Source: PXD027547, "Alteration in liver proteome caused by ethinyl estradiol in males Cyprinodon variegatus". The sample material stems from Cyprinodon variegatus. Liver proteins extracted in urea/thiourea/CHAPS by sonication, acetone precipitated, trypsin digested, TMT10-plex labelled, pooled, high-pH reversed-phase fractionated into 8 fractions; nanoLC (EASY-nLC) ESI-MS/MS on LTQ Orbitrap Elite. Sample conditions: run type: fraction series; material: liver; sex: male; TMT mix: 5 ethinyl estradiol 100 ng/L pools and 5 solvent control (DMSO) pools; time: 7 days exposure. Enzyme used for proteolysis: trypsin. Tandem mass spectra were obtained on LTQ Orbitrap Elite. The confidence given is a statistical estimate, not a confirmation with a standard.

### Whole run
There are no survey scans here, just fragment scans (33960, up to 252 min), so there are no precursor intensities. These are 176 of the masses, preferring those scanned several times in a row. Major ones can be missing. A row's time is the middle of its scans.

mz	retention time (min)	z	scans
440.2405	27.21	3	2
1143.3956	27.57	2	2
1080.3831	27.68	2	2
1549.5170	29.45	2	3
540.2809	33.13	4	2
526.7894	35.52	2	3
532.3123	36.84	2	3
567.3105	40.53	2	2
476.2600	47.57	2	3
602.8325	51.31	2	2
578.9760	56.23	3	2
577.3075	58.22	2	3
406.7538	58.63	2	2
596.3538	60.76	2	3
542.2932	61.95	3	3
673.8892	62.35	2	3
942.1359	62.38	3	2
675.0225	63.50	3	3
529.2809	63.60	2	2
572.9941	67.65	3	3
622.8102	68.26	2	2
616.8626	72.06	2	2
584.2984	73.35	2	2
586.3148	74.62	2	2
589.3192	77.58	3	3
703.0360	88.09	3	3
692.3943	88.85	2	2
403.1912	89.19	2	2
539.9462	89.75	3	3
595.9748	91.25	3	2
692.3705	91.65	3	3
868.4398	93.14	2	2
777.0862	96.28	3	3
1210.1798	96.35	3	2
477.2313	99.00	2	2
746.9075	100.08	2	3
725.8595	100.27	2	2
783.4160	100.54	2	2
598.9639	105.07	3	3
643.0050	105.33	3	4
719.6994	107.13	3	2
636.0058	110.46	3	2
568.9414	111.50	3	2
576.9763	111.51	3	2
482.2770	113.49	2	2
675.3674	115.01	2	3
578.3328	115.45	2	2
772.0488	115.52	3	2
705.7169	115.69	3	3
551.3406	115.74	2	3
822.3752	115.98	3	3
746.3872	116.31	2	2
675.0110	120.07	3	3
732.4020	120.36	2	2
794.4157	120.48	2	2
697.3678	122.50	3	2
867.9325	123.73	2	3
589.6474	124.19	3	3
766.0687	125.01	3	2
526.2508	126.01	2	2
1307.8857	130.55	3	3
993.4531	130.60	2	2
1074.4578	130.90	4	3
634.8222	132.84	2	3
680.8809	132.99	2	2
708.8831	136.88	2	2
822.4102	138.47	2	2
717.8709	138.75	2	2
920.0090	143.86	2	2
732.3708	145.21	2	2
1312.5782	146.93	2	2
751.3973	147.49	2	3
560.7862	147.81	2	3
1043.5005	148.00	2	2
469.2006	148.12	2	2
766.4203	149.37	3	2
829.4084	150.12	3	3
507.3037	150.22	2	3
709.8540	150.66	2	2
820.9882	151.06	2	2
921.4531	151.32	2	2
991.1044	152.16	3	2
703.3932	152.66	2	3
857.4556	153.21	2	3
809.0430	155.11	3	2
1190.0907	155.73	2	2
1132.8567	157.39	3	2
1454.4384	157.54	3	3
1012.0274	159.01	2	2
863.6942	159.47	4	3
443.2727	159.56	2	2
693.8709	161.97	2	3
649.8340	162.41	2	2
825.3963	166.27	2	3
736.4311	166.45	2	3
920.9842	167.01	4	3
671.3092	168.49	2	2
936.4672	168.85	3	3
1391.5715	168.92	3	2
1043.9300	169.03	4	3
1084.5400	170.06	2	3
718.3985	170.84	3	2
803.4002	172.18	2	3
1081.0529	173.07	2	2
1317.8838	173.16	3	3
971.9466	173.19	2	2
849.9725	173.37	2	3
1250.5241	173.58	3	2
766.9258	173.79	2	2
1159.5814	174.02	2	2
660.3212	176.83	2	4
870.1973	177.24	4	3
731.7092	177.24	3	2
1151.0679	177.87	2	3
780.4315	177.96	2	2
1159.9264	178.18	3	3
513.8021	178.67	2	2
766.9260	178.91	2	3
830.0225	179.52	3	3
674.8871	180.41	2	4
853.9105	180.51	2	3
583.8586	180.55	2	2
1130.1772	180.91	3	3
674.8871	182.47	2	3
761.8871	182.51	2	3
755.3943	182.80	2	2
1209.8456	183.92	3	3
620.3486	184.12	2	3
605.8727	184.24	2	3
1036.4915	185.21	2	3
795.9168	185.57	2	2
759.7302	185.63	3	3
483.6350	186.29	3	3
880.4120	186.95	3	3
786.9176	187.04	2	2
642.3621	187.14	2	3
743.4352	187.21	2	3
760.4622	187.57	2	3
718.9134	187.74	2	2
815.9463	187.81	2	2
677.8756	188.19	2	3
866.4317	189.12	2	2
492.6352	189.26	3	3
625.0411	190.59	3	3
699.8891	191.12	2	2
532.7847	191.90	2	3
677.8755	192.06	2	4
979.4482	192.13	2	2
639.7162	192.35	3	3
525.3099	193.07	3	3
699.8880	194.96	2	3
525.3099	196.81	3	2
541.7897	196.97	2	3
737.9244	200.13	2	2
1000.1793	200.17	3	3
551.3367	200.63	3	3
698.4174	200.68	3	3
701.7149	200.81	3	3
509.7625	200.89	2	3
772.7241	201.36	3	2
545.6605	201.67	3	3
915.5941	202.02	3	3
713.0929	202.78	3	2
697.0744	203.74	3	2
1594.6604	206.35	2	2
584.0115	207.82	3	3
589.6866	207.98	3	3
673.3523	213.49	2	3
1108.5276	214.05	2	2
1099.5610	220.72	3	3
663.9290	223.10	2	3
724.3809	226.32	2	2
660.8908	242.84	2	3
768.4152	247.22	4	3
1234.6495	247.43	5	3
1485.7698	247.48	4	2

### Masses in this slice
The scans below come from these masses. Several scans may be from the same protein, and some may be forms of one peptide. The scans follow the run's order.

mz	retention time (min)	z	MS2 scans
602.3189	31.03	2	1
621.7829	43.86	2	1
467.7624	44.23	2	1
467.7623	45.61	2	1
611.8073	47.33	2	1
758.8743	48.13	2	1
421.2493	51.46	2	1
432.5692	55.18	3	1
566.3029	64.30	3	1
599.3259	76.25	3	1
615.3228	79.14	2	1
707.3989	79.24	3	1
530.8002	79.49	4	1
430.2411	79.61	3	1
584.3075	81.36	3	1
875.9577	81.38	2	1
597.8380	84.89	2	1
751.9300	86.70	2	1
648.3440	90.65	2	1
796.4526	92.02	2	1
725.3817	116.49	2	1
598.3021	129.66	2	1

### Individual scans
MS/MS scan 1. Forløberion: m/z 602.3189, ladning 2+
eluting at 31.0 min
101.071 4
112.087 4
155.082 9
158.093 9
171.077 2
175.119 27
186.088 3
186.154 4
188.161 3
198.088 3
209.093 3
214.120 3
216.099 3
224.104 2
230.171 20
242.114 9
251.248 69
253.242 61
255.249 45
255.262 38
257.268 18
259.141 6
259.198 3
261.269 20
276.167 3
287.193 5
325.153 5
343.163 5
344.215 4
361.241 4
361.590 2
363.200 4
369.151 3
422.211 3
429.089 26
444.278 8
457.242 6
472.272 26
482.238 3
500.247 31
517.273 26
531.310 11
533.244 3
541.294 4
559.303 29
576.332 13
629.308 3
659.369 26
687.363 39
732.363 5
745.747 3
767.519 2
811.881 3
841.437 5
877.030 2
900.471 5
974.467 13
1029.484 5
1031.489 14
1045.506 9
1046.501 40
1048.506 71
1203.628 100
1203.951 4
Leading candidate: [TMT6plex]-GGQSQPGSTR
How sure: 98%
Protein: Scinderin like b (A0A3Q2DR80)
Fragment annotation:
175.119 → y1
276.167 → y2
363.200 → y3
517.273 → y5
259.141 → y5++
732.363 → y7
287.193 → b1
344.215 → b2
472.272 → b3
559.303 → b4
687.363 → b5
841.437 → b7
158.093 → y1-NH3
500.247 → y5-NH3
541.294 → b4-H2O
259.198 → a1
444.278 → a3
531.310 → a4
659.369 → a5
1203.628 → p
224.104 → int(PGS-H2O)
242.114 → int(PGS)
343.163 → int(PGST)
101.071 → Imm-Q
112.087 → Imm-R-NH3
230.171 → whole tag

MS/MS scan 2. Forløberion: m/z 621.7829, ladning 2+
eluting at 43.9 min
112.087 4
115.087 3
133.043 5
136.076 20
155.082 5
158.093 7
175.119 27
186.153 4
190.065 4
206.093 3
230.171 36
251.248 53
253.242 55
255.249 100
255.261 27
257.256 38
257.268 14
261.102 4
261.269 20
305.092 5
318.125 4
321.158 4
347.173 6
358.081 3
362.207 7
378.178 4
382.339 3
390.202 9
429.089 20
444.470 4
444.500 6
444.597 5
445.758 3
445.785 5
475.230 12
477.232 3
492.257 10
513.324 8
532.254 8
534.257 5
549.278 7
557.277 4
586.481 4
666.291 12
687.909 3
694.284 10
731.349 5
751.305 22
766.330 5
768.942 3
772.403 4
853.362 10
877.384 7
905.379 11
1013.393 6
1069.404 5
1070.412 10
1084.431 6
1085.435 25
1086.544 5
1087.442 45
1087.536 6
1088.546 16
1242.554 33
Leading candidate: [TMT6plex]-C[Carbamidomethyl]SGC[Carbamidomethyl]GPGYR
How sure: 99%
Protein: Methanethiol oxidase (A0A3Q2CXJ8)
Fragment annotation:
175.119 → y1
492.257 → y4
549.278 → y5
766.330 → y7
853.362 → y8
390.202 → b1
477.232 → b2
534.257 → b3
694.284 → b4
751.305 → b5
905.379 → b7
158.093 → y1-NH3
321.158 → y2-NH3
378.178 → y3-NH3
475.230 → y4-NH3
532.254 → y5-NH3
362.207 → a1
666.291 → a4
877.384 → a7
1242.554 → p
305.092 → int(SGC[Carbamidomethyl])
112.087 → Imm-R-NH3
133.043 → Imm-C(cam)
136.076 → Imm-Y
230.171 → whole tag

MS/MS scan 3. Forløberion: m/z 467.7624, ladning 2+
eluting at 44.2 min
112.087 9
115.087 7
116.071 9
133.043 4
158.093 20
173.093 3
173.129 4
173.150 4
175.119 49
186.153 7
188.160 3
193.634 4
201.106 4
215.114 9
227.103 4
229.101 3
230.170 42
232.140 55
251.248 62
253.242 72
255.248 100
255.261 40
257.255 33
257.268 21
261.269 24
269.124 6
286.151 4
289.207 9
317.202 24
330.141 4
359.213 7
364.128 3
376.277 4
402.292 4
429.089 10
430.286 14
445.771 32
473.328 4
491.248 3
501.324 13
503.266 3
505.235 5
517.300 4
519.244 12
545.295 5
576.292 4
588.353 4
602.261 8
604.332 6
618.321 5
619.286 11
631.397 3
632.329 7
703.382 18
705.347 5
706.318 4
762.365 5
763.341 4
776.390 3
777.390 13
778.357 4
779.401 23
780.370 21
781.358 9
Leading candidate: [TMT6plex]-SIASN[Deamidated]GR
How sure: 98%
Protein: 6-phosphogluconolactonase (A0A3Q2C665)
Fragment annotation:
175.119 → y1
232.140 → y2
505.235 → y5
618.321 → y6
317.202 → b1
430.286 → b2
501.324 → b3
588.353 → b4
703.382 → b5
158.093 → y1-NH3
215.114 → y2-NH3
330.141 → y3-NH3
289.207 → a1
402.292 → a2
473.328 → a3
112.087 → Imm-R-NH3
230.170 → whole tag

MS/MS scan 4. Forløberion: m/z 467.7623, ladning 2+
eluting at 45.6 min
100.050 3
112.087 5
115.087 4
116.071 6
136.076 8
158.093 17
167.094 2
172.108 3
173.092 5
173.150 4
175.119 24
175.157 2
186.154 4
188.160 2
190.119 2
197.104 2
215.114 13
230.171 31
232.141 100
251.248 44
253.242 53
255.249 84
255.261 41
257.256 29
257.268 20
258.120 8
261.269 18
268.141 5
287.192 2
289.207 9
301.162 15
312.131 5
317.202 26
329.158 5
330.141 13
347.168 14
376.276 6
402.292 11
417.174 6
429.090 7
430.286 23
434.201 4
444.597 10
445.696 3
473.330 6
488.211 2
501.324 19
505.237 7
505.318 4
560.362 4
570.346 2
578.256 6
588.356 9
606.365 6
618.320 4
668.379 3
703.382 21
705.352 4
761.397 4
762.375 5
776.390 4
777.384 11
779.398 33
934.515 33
The same precursor as scan 3. Shared peaks include scan 3's b2, b3, b4, b5, y1, y2, y5 and y6.
Leading candidate: [TMT6plex]-SIASN[Deamidated]GR
How sure: 99%
Protein: 6-phosphogluconolactonase (A0A3Q2C665)
Fragment annotation:
175.119 → y1
232.141 → y2
347.168 → y3
434.201 → y4
505.237 → y5
618.320 → y6
317.202 → b1
430.286 → b2
501.324 → b3
588.356 → b4
703.382 → b5
158.093 → y1-NH3
215.114 → y2-NH3
329.158 → y3-H2O
330.141 → y3-NH3
417.174 → y4-NH3
488.211 → y5-NH3
570.346 → b4-H2O
289.207 → a1
402.292 → a2
473.330 → a3
560.362 → a4
934.515 → p
112.087 → Imm-R-NH3
230.171 → whole tag

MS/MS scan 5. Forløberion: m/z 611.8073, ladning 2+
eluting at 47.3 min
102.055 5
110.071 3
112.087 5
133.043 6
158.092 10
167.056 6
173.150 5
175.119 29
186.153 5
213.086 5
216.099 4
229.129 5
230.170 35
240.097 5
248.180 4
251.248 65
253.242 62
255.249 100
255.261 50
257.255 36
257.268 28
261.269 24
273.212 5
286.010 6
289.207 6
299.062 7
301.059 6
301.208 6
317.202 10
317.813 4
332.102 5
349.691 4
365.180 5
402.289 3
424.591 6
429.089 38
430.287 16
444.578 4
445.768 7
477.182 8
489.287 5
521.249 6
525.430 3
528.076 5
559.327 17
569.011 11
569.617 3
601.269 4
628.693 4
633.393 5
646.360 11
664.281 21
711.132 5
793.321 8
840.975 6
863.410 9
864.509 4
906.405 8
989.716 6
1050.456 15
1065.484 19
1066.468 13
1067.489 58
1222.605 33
Leading candidate: [TMT6plex]-SLESC[Carbamidomethyl]GNAR
How sure: 90%
Protein: Ran GTPase-activating protein 1 (A0A3Q2CSQ0)
Fragment annotation:
175.119 → y1
664.281 → y6
793.321 → y7
906.405 → y8
317.202 → b1
430.287 → b2
559.327 → b3
646.360 → b4
863.410 → b6
158.092 → y1-NH3
229.129 → y2-NH3
289.207 → a1
402.289 → a2
1222.605 → p
102.055 → Imm-E
112.087 → Imm-R-NH3
133.043 → Imm-C(cam)
230.170 → whole tag

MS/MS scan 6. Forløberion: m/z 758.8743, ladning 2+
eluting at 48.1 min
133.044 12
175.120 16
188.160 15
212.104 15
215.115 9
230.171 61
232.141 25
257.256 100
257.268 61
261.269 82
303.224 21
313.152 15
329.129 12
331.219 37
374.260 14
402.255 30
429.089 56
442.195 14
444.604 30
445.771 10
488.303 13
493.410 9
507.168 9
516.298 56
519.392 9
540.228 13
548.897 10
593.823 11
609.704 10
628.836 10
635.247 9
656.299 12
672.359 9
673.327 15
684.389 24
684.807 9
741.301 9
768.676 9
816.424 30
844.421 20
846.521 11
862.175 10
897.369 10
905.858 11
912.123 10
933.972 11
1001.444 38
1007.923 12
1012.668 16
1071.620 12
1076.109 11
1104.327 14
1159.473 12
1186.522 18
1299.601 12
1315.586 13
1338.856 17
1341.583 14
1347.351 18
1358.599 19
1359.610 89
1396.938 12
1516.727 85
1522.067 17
Leading candidate: [TMT6plex]-TANPAC[Carbamidomethyl]PNTEGR
How sure: 99%
Protein: WAP domain-containing protein (A0A3Q2D0I0)
Fragment annotation:
175.120 → y1
232.141 → y2
673.327 → y6
1001.444 → y9
1186.522 → y11
331.219 → b1
402.255 → b2
516.298 → b3
684.389 → b5
844.421 → b6
215.115 → y2-NH3
656.299 → y6-NH3
303.224 → a1
374.260 → a2
488.303 → a3
816.424 → a6
313.152 → int(PNT)
329.129 → int(PAC[Carbamidomethyl])
442.195 → int(PNTE)
540.228 → int(PAC[Carbamidomethyl]PN)
133.044 → Imm-C(cam)
230.171 → whole tag

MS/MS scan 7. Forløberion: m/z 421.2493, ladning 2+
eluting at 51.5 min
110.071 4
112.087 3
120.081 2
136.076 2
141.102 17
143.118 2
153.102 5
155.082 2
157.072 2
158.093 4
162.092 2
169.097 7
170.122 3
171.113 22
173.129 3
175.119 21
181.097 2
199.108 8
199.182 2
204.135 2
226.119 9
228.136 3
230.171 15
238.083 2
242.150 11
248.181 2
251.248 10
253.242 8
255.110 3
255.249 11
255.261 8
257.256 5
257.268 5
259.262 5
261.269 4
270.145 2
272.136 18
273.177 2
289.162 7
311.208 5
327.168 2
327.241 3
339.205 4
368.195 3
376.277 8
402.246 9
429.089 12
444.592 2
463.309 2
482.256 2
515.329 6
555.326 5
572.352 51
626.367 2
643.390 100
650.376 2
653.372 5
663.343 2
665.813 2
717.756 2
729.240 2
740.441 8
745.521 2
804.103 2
Leading candidate: TPAGLINR
How sure: 99%
Protein: 7-dehydrocholesterol reductase (A0A3Q2CTS2)
Fragment annotation:
175.119 → y1
289.162 → y2
402.246 → y3
515.329 → y4
572.352 → y5
643.390 → y6
740.441 → y7
199.108 → b2
270.145 → b3
327.168 → b4
158.093 → y1-NH3
272.136 → y2-NH3
555.326 → y5-NH3
626.367 → y6-NH3
181.097 → b2-H2O
171.113 → a2
242.150 → a3
141.102 → int(PA-CO)
169.097 → int(PA)
226.119 → int(PAG)
228.136 → int(IN)
339.205 → int(PAGL)
112.087 → Imm-R-NH3

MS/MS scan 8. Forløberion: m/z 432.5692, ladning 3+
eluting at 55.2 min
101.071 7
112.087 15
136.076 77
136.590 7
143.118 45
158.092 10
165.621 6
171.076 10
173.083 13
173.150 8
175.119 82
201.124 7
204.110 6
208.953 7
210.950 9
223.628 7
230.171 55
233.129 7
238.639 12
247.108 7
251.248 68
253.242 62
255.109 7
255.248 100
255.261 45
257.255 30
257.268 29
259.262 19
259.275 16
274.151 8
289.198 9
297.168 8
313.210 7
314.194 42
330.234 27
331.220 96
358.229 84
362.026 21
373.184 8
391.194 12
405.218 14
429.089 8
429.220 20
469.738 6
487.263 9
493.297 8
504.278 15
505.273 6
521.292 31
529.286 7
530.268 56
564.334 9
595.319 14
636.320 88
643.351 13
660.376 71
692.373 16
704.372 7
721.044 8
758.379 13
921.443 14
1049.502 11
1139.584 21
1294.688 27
Leading candidate: [TMT6plex]-QYDITDRR
How sure: 99%
Protein: Methanethiol oxidase (A0A3Q2CXJ8)
Fragment annotation:
175.119 → y1
331.220 → y2
223.628 → y3++
274.151 → y4++
660.376 → y5
469.738 → y7++
358.229 → b1
521.292 → b2
636.320 → b3
158.092 → y1-NH3
313.210 → y2-H2O
314.194 → y2-NH3
429.220 → y3-NH3
529.286 → y4-H2O
530.268 → y4-NH3
643.351 → y5-NH3
758.379 → y6-NH3
921.443 → y7-NH3
330.234 → a1
493.297 → a2
373.184 → int(TDR)
101.071 → Imm-Q
112.087 → Imm-R-NH3
136.076 → Imm-Y
230.171 → whole tag

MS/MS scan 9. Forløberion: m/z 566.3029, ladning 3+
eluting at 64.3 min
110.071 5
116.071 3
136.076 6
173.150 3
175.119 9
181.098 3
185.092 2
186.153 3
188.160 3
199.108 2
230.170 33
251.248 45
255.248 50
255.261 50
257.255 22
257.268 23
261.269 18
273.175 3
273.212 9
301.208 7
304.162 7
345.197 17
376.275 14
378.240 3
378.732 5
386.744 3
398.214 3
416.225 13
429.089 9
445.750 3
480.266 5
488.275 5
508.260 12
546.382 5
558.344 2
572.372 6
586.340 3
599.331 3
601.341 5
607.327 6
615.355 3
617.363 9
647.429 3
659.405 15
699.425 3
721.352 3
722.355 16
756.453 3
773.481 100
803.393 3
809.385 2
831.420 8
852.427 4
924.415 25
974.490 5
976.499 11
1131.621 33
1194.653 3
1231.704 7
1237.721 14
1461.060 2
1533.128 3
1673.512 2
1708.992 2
Leading candidate: [TMT6plex]-DYVDSDPSGRK[TMT6plex]
How sure: 99%
Protein: Scinderin like b (A0A3Q2DR80)
Fragment annotation:
376.275 → y1
773.481 → y5
488.275 → y7++
345.197 → b1
508.260 → b2
607.327 → b3
722.355 → b4
809.385 → b5
924.415 → b6
572.372 → y3-NH3
659.405 → y4-NH3
756.453 → y5-NH3
378.240 → y5-H2O++
378.732 → y5-NH3++
480.266 → a2
398.214 → int(PSGR)
136.076 → Imm-Y
230.170 → whole tag

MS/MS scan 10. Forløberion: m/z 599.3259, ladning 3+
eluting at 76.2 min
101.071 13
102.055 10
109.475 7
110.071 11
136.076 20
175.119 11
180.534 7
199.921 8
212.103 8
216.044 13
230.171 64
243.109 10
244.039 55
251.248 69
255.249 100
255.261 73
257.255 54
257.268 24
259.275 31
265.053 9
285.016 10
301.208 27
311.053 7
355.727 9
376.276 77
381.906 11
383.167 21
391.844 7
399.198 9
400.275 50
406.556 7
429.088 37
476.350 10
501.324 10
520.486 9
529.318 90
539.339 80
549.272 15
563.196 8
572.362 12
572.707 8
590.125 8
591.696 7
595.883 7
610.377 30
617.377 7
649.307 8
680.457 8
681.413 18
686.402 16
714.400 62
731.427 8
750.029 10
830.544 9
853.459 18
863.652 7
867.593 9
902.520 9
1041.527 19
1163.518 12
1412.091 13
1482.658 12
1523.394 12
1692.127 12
Leading candidate: [TMT6plex]-AVEANQTGDAAYK[TMT6plex]
How sure: 99%
Protein: Enoyl CoA hydratase domain containing 2 (A0A3Q2DEJ4)
Fragment annotation:
376.276 → y1
539.339 → y2
610.377 → y3
681.413 → y4
853.459 → y6
301.208 → b1
400.275 → b2
529.318 → b3
714.400 → b5
501.324 → a3
686.402 → a5
101.071 → Imm-Q
102.055 → Imm-E
136.076 → Imm-Y
230.171 → whole tag

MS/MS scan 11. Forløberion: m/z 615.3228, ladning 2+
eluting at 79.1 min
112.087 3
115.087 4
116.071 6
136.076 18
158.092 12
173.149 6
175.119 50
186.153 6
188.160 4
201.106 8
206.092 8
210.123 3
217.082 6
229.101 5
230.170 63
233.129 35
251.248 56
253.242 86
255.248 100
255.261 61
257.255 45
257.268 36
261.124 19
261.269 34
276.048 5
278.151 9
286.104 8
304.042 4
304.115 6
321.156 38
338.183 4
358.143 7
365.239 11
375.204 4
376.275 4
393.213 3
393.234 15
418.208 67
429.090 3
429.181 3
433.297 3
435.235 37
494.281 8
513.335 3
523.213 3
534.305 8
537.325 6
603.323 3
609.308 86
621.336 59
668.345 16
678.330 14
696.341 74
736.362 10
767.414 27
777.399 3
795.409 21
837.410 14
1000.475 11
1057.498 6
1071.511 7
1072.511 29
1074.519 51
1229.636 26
Leading candidate: [TMT6plex]-YTDSVPYR
How sure: 99%
Protein: 7-dehydrocholesterol reductase (A0A3Q2CTS2)
Fragment annotation:
175.119 → y1
338.183 → y2
435.235 → y3
534.305 → y4
621.336 → y5
736.362 → y6
837.410 → y7
393.234 → b1
494.281 → b2
609.308 → b3
696.341 → b4
795.409 → b5
158.092 → y1-NH3
321.156 → y2-NH3
418.208 → y3-NH3
603.323 → y5-H2O
678.330 → b4-H2O
777.399 → b5-H2O
365.239 → a1
668.345 → a4
767.414 → a5
1229.636 → p
286.104 → int(TDS-H2O)
304.115 → int(TDS)
112.087 → Imm-R-NH3
136.076 → Imm-Y
230.170 → whole tag

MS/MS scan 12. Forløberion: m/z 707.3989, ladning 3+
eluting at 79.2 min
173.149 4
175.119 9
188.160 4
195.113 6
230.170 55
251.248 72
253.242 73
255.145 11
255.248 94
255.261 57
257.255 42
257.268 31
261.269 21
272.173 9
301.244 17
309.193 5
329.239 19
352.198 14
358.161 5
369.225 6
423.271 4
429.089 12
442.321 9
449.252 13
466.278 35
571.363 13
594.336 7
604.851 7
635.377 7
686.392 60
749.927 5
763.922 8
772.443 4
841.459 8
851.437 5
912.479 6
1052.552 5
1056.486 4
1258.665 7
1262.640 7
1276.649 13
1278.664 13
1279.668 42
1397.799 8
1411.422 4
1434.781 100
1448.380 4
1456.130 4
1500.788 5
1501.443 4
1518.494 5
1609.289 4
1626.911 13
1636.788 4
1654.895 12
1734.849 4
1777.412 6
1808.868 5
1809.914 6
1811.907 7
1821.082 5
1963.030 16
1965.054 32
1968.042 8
Leading candidate: [TMT6plex]-VLEDPEK[TMT6plex]QEQPPPR
How sure: 99%
Protein: Methanethiol oxidase (A0A3Q2CXJ8)
Fragment annotation:
175.119 → y1
272.173 → y2
369.225 → y3
466.278 → y4
594.336 → y5
851.437 → y7
604.851 → y8++
1434.781 → y10
329.239 → b1
442.321 → b2
571.363 → b3
686.392 → b4
912.479 → b6
635.377 → b7++
1397.799 → b8
763.922 → b9++
1654.895 → b10
255.145 → y2-NH3
352.198 → y3-NH3
449.252 → y4-NH3
301.244 → a1
1626.911 → a10
358.161 → int(LED)
841.459 → int(PEK[TMT6plex]QE)
230.170 → whole tag

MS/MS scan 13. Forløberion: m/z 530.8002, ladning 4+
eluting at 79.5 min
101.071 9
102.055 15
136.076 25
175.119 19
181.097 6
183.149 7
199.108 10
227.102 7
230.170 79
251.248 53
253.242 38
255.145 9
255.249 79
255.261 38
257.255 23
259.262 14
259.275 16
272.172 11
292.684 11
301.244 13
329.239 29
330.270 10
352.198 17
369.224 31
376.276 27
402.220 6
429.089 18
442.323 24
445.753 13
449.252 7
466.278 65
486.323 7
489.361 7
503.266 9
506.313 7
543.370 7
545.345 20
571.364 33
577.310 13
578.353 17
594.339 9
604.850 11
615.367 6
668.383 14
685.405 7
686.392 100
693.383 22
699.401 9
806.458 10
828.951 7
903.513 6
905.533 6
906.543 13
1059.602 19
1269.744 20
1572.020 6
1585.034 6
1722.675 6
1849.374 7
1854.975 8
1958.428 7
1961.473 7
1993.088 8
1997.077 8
Same neutral mass as scan 12, in a different charge state and at about the same time. Shared peaks include scan 12's b3, b4, y1, y2, y3, y4, y5 and y8++.
Leading candidate: [TMT6plex]-VLEDPEK[TMT6plex]QEQPPPR
How sure: 99%
Protein: Methanethiol oxidase (A0A3Q2CXJ8)
Fragment annotation:
175.119 → y1
272.172 → y2
369.224 → y3
466.278 → y4
594.339 → y5
604.850 → y8++
329.239 → b1
442.323 → b2
571.364 → b3
686.392 → b4
1269.744 → b7
699.401 → b8++
255.145 → y2-NH3
352.198 → y3-NH3
449.252 → y4-NH3
577.310 → y5-NH3
668.383 → b4-H2O
301.244 → a1
543.370 → a3
615.367 → int(EK[TMT6plex]Q)
101.071 → Imm-Q
102.055 → Imm-E
230.170 → whole tag

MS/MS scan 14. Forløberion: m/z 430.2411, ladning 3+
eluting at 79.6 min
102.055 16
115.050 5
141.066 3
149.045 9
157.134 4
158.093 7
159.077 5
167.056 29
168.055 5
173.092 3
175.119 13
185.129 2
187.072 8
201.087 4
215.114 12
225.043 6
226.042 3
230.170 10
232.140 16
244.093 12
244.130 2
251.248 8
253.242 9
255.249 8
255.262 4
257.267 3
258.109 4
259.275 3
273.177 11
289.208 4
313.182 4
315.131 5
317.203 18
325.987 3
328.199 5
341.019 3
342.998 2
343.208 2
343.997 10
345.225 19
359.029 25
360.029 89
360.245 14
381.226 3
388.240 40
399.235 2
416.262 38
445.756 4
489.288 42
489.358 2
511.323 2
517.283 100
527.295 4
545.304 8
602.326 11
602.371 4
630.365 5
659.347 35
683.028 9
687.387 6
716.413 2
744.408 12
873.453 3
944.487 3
Leading candidate: [TMT6plex]-SAEIGGEALGR
How sure: 99%
Protein: Hemoglobin subunit alpha-B-like (A0A3Q2FW46) (or a close relative)
Fragment annotation:
175.119 → y1
232.140 → y2
345.225 → y3
416.262 → y4
545.304 → y5
602.326 → y6
659.347 → y7
317.203 → b1
388.240 → b2
517.283 → b3
630.365 → b4
687.387 → b5
744.408 → b6
873.453 → b7
944.487 → b8
158.093 → y1-NH3
215.114 → y2-NH3
328.199 → y3-NH3
399.235 → y4-NH3
527.295 → y5-H2O
289.208 → a1
360.245 → a2
489.288 → a3
602.371 → a4
716.413 → a6
115.050 → int(GG)
157.134 → int(AL-CO)
159.077 → int(GE-CO)
173.092 → int(AE-CO)
185.129 → int(AL)
187.072 → int(GE)
201.087 → int(AE)
244.093 → int(GGE)
258.109 → int(GEA)
315.131 → int(GGEA)
102.055 → Imm-E
230.170 → whole tag

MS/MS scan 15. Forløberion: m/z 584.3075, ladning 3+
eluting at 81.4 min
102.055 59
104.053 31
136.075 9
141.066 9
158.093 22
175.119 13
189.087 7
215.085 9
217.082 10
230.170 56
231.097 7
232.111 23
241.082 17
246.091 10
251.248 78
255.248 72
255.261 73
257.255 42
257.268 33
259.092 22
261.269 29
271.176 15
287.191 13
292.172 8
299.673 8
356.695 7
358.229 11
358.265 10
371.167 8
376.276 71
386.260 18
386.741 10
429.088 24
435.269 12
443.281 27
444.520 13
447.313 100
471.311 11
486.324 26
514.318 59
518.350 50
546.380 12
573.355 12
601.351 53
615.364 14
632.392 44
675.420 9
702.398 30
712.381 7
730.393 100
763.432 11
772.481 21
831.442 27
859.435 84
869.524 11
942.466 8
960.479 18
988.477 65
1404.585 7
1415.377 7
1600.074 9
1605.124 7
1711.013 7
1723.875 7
Leading candidate: [TMT6plex]-GVGASEEEMNAAK[TMT6plex]
How sure: 99%
Protein: Scinderin like b (A0A3Q2DR80)
Fragment annotation:
376.276 → y1
447.313 → y2
518.350 → y3
632.392 → y4
763.432 → y5
287.191 → b1
386.260 → b2
443.281 → b3
514.318 → b4
601.351 → b5
730.393 → b6
859.435 → b7
988.477 → b8
615.364 → y4-NH3
712.381 → b6-H2O
358.265 → a2
486.324 → a4
573.355 → a5
702.398 → a6
831.442 → a7
960.479 → a8
189.087 → int(SE-CO)
217.082 → int(SE)
231.097 → int(EE-CO)
241.082 → int(EE-H2O)
246.091 → int(MN)
259.092 → int(EE)
102.055 → Imm-E
104.053 → Imm-M
230.170 → whole tag

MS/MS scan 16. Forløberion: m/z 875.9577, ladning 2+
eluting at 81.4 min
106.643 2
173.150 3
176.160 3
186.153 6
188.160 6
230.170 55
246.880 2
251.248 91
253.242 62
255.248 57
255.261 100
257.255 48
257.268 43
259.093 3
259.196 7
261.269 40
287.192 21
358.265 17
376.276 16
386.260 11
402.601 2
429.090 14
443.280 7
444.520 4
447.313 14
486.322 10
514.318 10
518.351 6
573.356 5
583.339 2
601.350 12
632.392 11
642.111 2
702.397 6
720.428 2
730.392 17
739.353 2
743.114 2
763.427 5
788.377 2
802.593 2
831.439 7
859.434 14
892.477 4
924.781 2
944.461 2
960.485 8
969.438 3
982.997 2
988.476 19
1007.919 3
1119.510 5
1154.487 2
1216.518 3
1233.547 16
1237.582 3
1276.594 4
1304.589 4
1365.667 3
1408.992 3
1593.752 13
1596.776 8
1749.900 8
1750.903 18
Same neutral mass as scan 15, in a different charge state and at about the same time. The peaks in common include that scan's b6, b7, b8, y1, y2, y3, y4 and y5.
Leading candidate: [TMT6plex]-GVGASEEEMNAAK[TMT6plex]
How sure: 99%
Protein: Scinderin like b (A0A3Q2DR80)
Fragment annotation:
376.276 → y1
447.313 → y2
518.351 → y3
632.392 → y4
763.427 → y5
892.477 → y6
1237.582 → y9
1365.667 → y11
287.192 → b1
386.260 → b2
443.280 → b3
514.318 → b4
601.350 → b5
730.392 → b6
859.434 → b7
988.476 → b8
1119.510 → b9
1233.547 → b10
1304.589 → b11
583.339 → b5-H2O
1216.518 → b10-NH3
259.196 → a1
358.265 → a2
486.322 → a4
573.356 → a5
702.397 → a6
831.439 → a7
960.485 → a8
1276.594 → a11
1750.903 → p
230.170 → whole tag

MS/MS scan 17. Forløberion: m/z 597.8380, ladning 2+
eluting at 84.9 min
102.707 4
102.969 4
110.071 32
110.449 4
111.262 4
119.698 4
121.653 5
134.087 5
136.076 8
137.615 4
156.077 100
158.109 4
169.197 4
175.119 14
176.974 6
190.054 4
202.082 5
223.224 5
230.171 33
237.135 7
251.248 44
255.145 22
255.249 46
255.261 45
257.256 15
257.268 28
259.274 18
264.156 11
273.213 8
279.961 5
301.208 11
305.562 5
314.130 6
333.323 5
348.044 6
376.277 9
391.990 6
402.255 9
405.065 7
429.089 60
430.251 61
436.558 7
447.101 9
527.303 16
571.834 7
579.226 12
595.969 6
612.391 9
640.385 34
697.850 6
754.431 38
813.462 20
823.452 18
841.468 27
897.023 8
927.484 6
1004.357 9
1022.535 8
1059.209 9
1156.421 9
Leading candidate: [TMT6plex]-AEPLNSVVH
How sure: 99%
Protein: U6 snRNA-associated Sm-like protein LSm8 (LSM8, A0A3Q2DFS3)
Fragment annotation:
156.077 → y1
255.145 → y2
301.208 → b1
430.251 → b2
527.303 → b3
640.385 → b4
754.431 → b5
841.468 → b6
237.135 → y2-H2O
823.452 → b6-H2O
273.213 → a1
402.255 → a2
612.391 → a4
813.462 → a6
202.082 → int(NS)
110.071 → Imm-H
230.171 → whole tag

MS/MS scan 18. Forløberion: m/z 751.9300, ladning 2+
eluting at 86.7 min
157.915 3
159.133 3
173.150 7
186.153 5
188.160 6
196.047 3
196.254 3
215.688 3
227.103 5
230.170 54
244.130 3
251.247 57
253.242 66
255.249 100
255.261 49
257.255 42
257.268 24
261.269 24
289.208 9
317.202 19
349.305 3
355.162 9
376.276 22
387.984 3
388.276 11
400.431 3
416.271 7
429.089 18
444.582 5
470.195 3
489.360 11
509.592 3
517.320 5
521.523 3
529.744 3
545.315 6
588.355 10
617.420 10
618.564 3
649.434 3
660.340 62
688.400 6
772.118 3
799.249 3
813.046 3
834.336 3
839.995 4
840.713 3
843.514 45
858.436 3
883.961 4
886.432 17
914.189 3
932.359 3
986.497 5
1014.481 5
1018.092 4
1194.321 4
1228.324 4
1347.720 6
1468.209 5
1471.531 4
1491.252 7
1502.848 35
Leading candidate: [TMT6plex]-SVEDPEQIK[TMT6plex]
How sure: 99%
Protein: LYR motif containing 5b (A0A3Q2E1R8)
Fragment annotation:
376.276 → y1
489.360 → y2
617.420 → y3
843.514 → y5
317.202 → b1
416.271 → b2
545.315 → b3
660.340 → b4
886.432 → b6
289.208 → a1
388.276 → a2
517.320 → a3
858.436 → a6
1502.848 → p
355.162 → int(PEQ)
230.170 → whole tag

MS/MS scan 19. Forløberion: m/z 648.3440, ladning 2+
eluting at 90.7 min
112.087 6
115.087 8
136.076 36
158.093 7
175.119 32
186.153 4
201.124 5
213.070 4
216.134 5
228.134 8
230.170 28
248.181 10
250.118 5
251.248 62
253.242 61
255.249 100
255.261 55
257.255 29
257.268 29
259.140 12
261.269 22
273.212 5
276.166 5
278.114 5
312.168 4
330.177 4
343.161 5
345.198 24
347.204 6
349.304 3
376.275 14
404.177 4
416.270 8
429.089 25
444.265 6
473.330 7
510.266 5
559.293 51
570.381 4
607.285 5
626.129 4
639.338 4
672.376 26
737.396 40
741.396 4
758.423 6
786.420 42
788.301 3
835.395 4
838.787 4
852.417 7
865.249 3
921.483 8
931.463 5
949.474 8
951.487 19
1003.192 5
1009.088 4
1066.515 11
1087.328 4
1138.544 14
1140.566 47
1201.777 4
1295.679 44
Leading candidate: [TMT6plex]-DVDLNYATR
How sure: 99%
Protein: Ataxin-2-like protein (A0A3Q2D459)
Fragment annotation:
175.119 → y1
276.166 → y2
347.204 → y3
510.266 → y4
737.396 → y6
852.417 → y7
951.487 → y8
345.198 → b1
444.265 → b2
559.293 → b3
672.376 → b4
786.420 → b5
949.474 → b6
158.093 → y1-NH3
259.140 → y2-NH3
330.177 → y3-NH3
607.285 → y5-NH3
835.395 → y7-NH3
931.463 → b6-H2O
416.270 → a2
758.423 → a5
921.483 → a6
639.338 → p-H2O++
1295.679 → p
343.161 → int(DLN)
112.087 → Imm-R-NH3
136.076 → Imm-Y
230.170 → whole tag

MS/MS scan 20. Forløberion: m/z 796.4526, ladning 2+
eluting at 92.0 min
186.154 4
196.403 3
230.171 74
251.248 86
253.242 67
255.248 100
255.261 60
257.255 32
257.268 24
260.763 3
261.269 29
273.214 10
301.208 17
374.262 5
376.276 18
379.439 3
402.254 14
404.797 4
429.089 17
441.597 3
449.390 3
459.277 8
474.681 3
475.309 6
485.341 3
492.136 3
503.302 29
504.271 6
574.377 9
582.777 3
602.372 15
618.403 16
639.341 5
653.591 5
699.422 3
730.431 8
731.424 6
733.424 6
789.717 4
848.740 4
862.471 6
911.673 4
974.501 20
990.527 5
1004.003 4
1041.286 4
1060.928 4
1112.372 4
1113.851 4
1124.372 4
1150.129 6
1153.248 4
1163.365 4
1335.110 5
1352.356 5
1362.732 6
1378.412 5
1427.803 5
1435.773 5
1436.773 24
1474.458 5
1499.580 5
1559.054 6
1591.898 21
Leading candidate: [TMT6plex]-ATTVQEDLEK[TMT6plex]
How sure: 99%
Protein: Moesin a (A0A3Q2GGU9)
Fragment annotation:
376.276 → y1
618.403 → y3
733.424 → y4
862.471 → y5
990.527 → y6
301.208 → b1
402.254 → b2
503.302 → b3
602.372 → b4
730.431 → b5
974.501 → b7
273.214 → a1
374.262 → a2
475.309 → a3
574.377 → a4
1591.898 → p
230.171 → whole tag

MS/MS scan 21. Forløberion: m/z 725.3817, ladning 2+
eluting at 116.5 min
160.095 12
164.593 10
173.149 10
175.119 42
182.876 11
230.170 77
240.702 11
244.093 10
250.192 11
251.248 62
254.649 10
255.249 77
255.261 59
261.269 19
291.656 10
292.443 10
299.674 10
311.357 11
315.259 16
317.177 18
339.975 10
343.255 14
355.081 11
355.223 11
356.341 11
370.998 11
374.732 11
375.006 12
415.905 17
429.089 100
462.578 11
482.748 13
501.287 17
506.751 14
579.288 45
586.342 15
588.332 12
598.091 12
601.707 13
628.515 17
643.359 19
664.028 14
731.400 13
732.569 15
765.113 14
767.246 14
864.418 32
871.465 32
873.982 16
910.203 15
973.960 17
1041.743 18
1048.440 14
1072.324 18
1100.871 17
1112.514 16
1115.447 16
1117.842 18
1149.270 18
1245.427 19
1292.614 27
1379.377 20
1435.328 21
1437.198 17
Leading candidate: [TMT6plex]-LQDGLDQFER
How sure: 98%
Protein: Armadillo like helical domain containing 3 (A0A3Q2G2S3)
Fragment annotation:
175.119 → y1
579.288 → y4
864.418 → y7
343.255 → b1
586.342 → b3
643.359 → b4
871.465 → b6
315.259 → a1
230.170 → whole tag

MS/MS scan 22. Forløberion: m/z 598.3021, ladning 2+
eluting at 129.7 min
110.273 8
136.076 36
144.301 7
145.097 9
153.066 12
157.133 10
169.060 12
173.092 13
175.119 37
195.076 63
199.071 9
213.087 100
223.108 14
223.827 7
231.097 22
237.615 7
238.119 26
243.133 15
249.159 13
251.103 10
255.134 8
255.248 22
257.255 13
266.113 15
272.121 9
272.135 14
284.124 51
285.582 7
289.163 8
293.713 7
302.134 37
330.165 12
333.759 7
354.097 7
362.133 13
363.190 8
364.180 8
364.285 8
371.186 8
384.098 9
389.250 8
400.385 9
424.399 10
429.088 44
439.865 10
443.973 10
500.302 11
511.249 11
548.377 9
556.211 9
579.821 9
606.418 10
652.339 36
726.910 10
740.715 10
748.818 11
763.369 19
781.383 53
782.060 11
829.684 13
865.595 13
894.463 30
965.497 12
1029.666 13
Leading candidate: [Acetyl]-STALESYINR
How sure: 99%
Protein: U6 snRNA-associated Sm-like protein LSm8 (LSM8, A0A3Q2DFS3)
Fragment annotation:
175.119 → y1
289.163 → y2
652.339 → y5
781.383 → y6
894.463 → y7
965.497 → y8
231.097 → b2
302.134 → b3
272.135 → y2-NH3
763.369 → y6-H2O
213.087 → b2-H2O
284.124 → b3-H2O
145.097 → int(TA-CO)
173.092 → int(TA)
223.108 → int(SY-CO)
243.133 → int(LE)
251.103 → int(SY)
330.165 → int(LES)
136.076 → Imm-Y

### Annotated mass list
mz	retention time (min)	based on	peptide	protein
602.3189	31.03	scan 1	[TMT6plex]-GGQSQPGSTR	Scinderin like b (A0A3Q2DR80)
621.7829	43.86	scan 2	[TMT6plex]-C[Carbamidomethyl]SGC[Carbamidomethyl]GPGYR	Methanethiol oxidase (A0A3Q2CXJ8)
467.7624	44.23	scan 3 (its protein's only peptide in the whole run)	[TMT6plex]-SIASN[Deamidated]GR	6-phosphogluconolactonase (A0A3Q2C665) (rests on one peptide)
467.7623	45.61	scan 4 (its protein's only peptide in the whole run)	[TMT6plex]-SIASN[Deamidated]GR	6-phosphogluconolactonase (A0A3Q2C665) (rests on one peptide)
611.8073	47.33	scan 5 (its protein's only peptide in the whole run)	[TMT6plex]-SLESC[Carbamidomethyl]GNAR	Ran GTPase-activating protein 1 (A0A3Q2CSQ0) (rests on one peptide)
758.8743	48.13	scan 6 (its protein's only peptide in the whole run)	[TMT6plex]-TANPAC[Carbamidomethyl]PNTEGR	WAP domain-containing protein (A0A3Q2D0I0) (rests on one peptide)
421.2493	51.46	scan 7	TPAGLINR	7-dehydrocholesterol reductase (A0A3Q2CTS2)
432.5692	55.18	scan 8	[TMT6plex]-QYDITDRR	Methanethiol oxidase (A0A3Q2CXJ8)
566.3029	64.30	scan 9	[TMT6plex]-DYVDSDPSGRK[TMT6plex]	Scinderin like b (A0A3Q2DR80)
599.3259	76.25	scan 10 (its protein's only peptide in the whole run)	[TMT6plex]-AVEANQTGDAAYK[TMT6plex]	Enoyl CoA hydratase domain containing 2 (A0A3Q2DEJ4) (rests on one peptide)
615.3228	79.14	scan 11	[TMT6plex]-YTDSVPYR	7-dehydrocholesterol reductase (A0A3Q2CTS2)
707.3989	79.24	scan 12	[TMT6plex]-VLEDPEK[TMT6plex]QEQPPPR	Methanethiol oxidase (A0A3Q2CXJ8)
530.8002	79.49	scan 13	[TMT6plex]-VLEDPEK[TMT6plex]QEQPPPR	Methanethiol oxidase (A0A3Q2CXJ8)
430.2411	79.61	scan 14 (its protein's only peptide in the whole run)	[TMT6plex]-SAEIGGEALGR	Hemoglobin subunit alpha-B-like (A0A3Q2FW46) (or a close relative) (rests on one peptide)
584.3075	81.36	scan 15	[TMT6plex]-GVGASEEEMNAAK[TMT6plex]	Scinderin like b (A0A3Q2DR80)
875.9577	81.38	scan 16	[TMT6plex]-GVGASEEEMNAAK[TMT6plex]	Scinderin like b (A0A3Q2DR80)
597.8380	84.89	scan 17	[TMT6plex]-AEPLNSVVH	LSM8
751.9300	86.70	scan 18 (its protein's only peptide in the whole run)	[TMT6plex]-SVEDPEQIK[TMT6plex]	LYR motif containing 5b (A0A3Q2E1R8) (rests on one peptide)
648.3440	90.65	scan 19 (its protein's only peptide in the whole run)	[TMT6plex]-DVDLNYATR	Ataxin-2-like protein (A0A3Q2D459) (rests on one peptide)
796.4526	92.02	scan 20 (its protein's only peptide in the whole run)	[TMT6plex]-ATTVQEDLEK[TMT6plex]	Moesin a (A0A3Q2GGU9) (rests on one peptide)
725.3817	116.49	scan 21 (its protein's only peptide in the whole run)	[TMT6plex]-LQDGLDQFER	Armadillo like helical domain containing 3 (A0A3Q2G2S3) (rests on one peptide)
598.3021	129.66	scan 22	[Acetyl]-STALESYINR	LSM8

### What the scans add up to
- Scans 1, 9, 15 and 16: 3 peptides of Scinderin like b (A0A3Q2DR80). These scans cover residues 483-492, 535-547 and 620-630 of its 670 residues.
- Scans 2, 8, 12 and 13: 3 peptides of Methanethiol oxidase (A0A3Q2CXJ8). These scans cover residues 4-12, 334-341 and 363-376 of its 472 residues.
- Scans 7 and 11: 2 peptides of 7-dehydrocholesterol reductase (A0A3Q2CTS2). These scans cover residues 130-137 and 457-464 of its 470 residues.
- Scans 17 and 22: 2 peptides of U6 snRNA-associated Sm-like protein LSm8 (LSM8, A0A3Q2DFS3). These scans cover residues 2-11 and 88-96 of its 96 residues.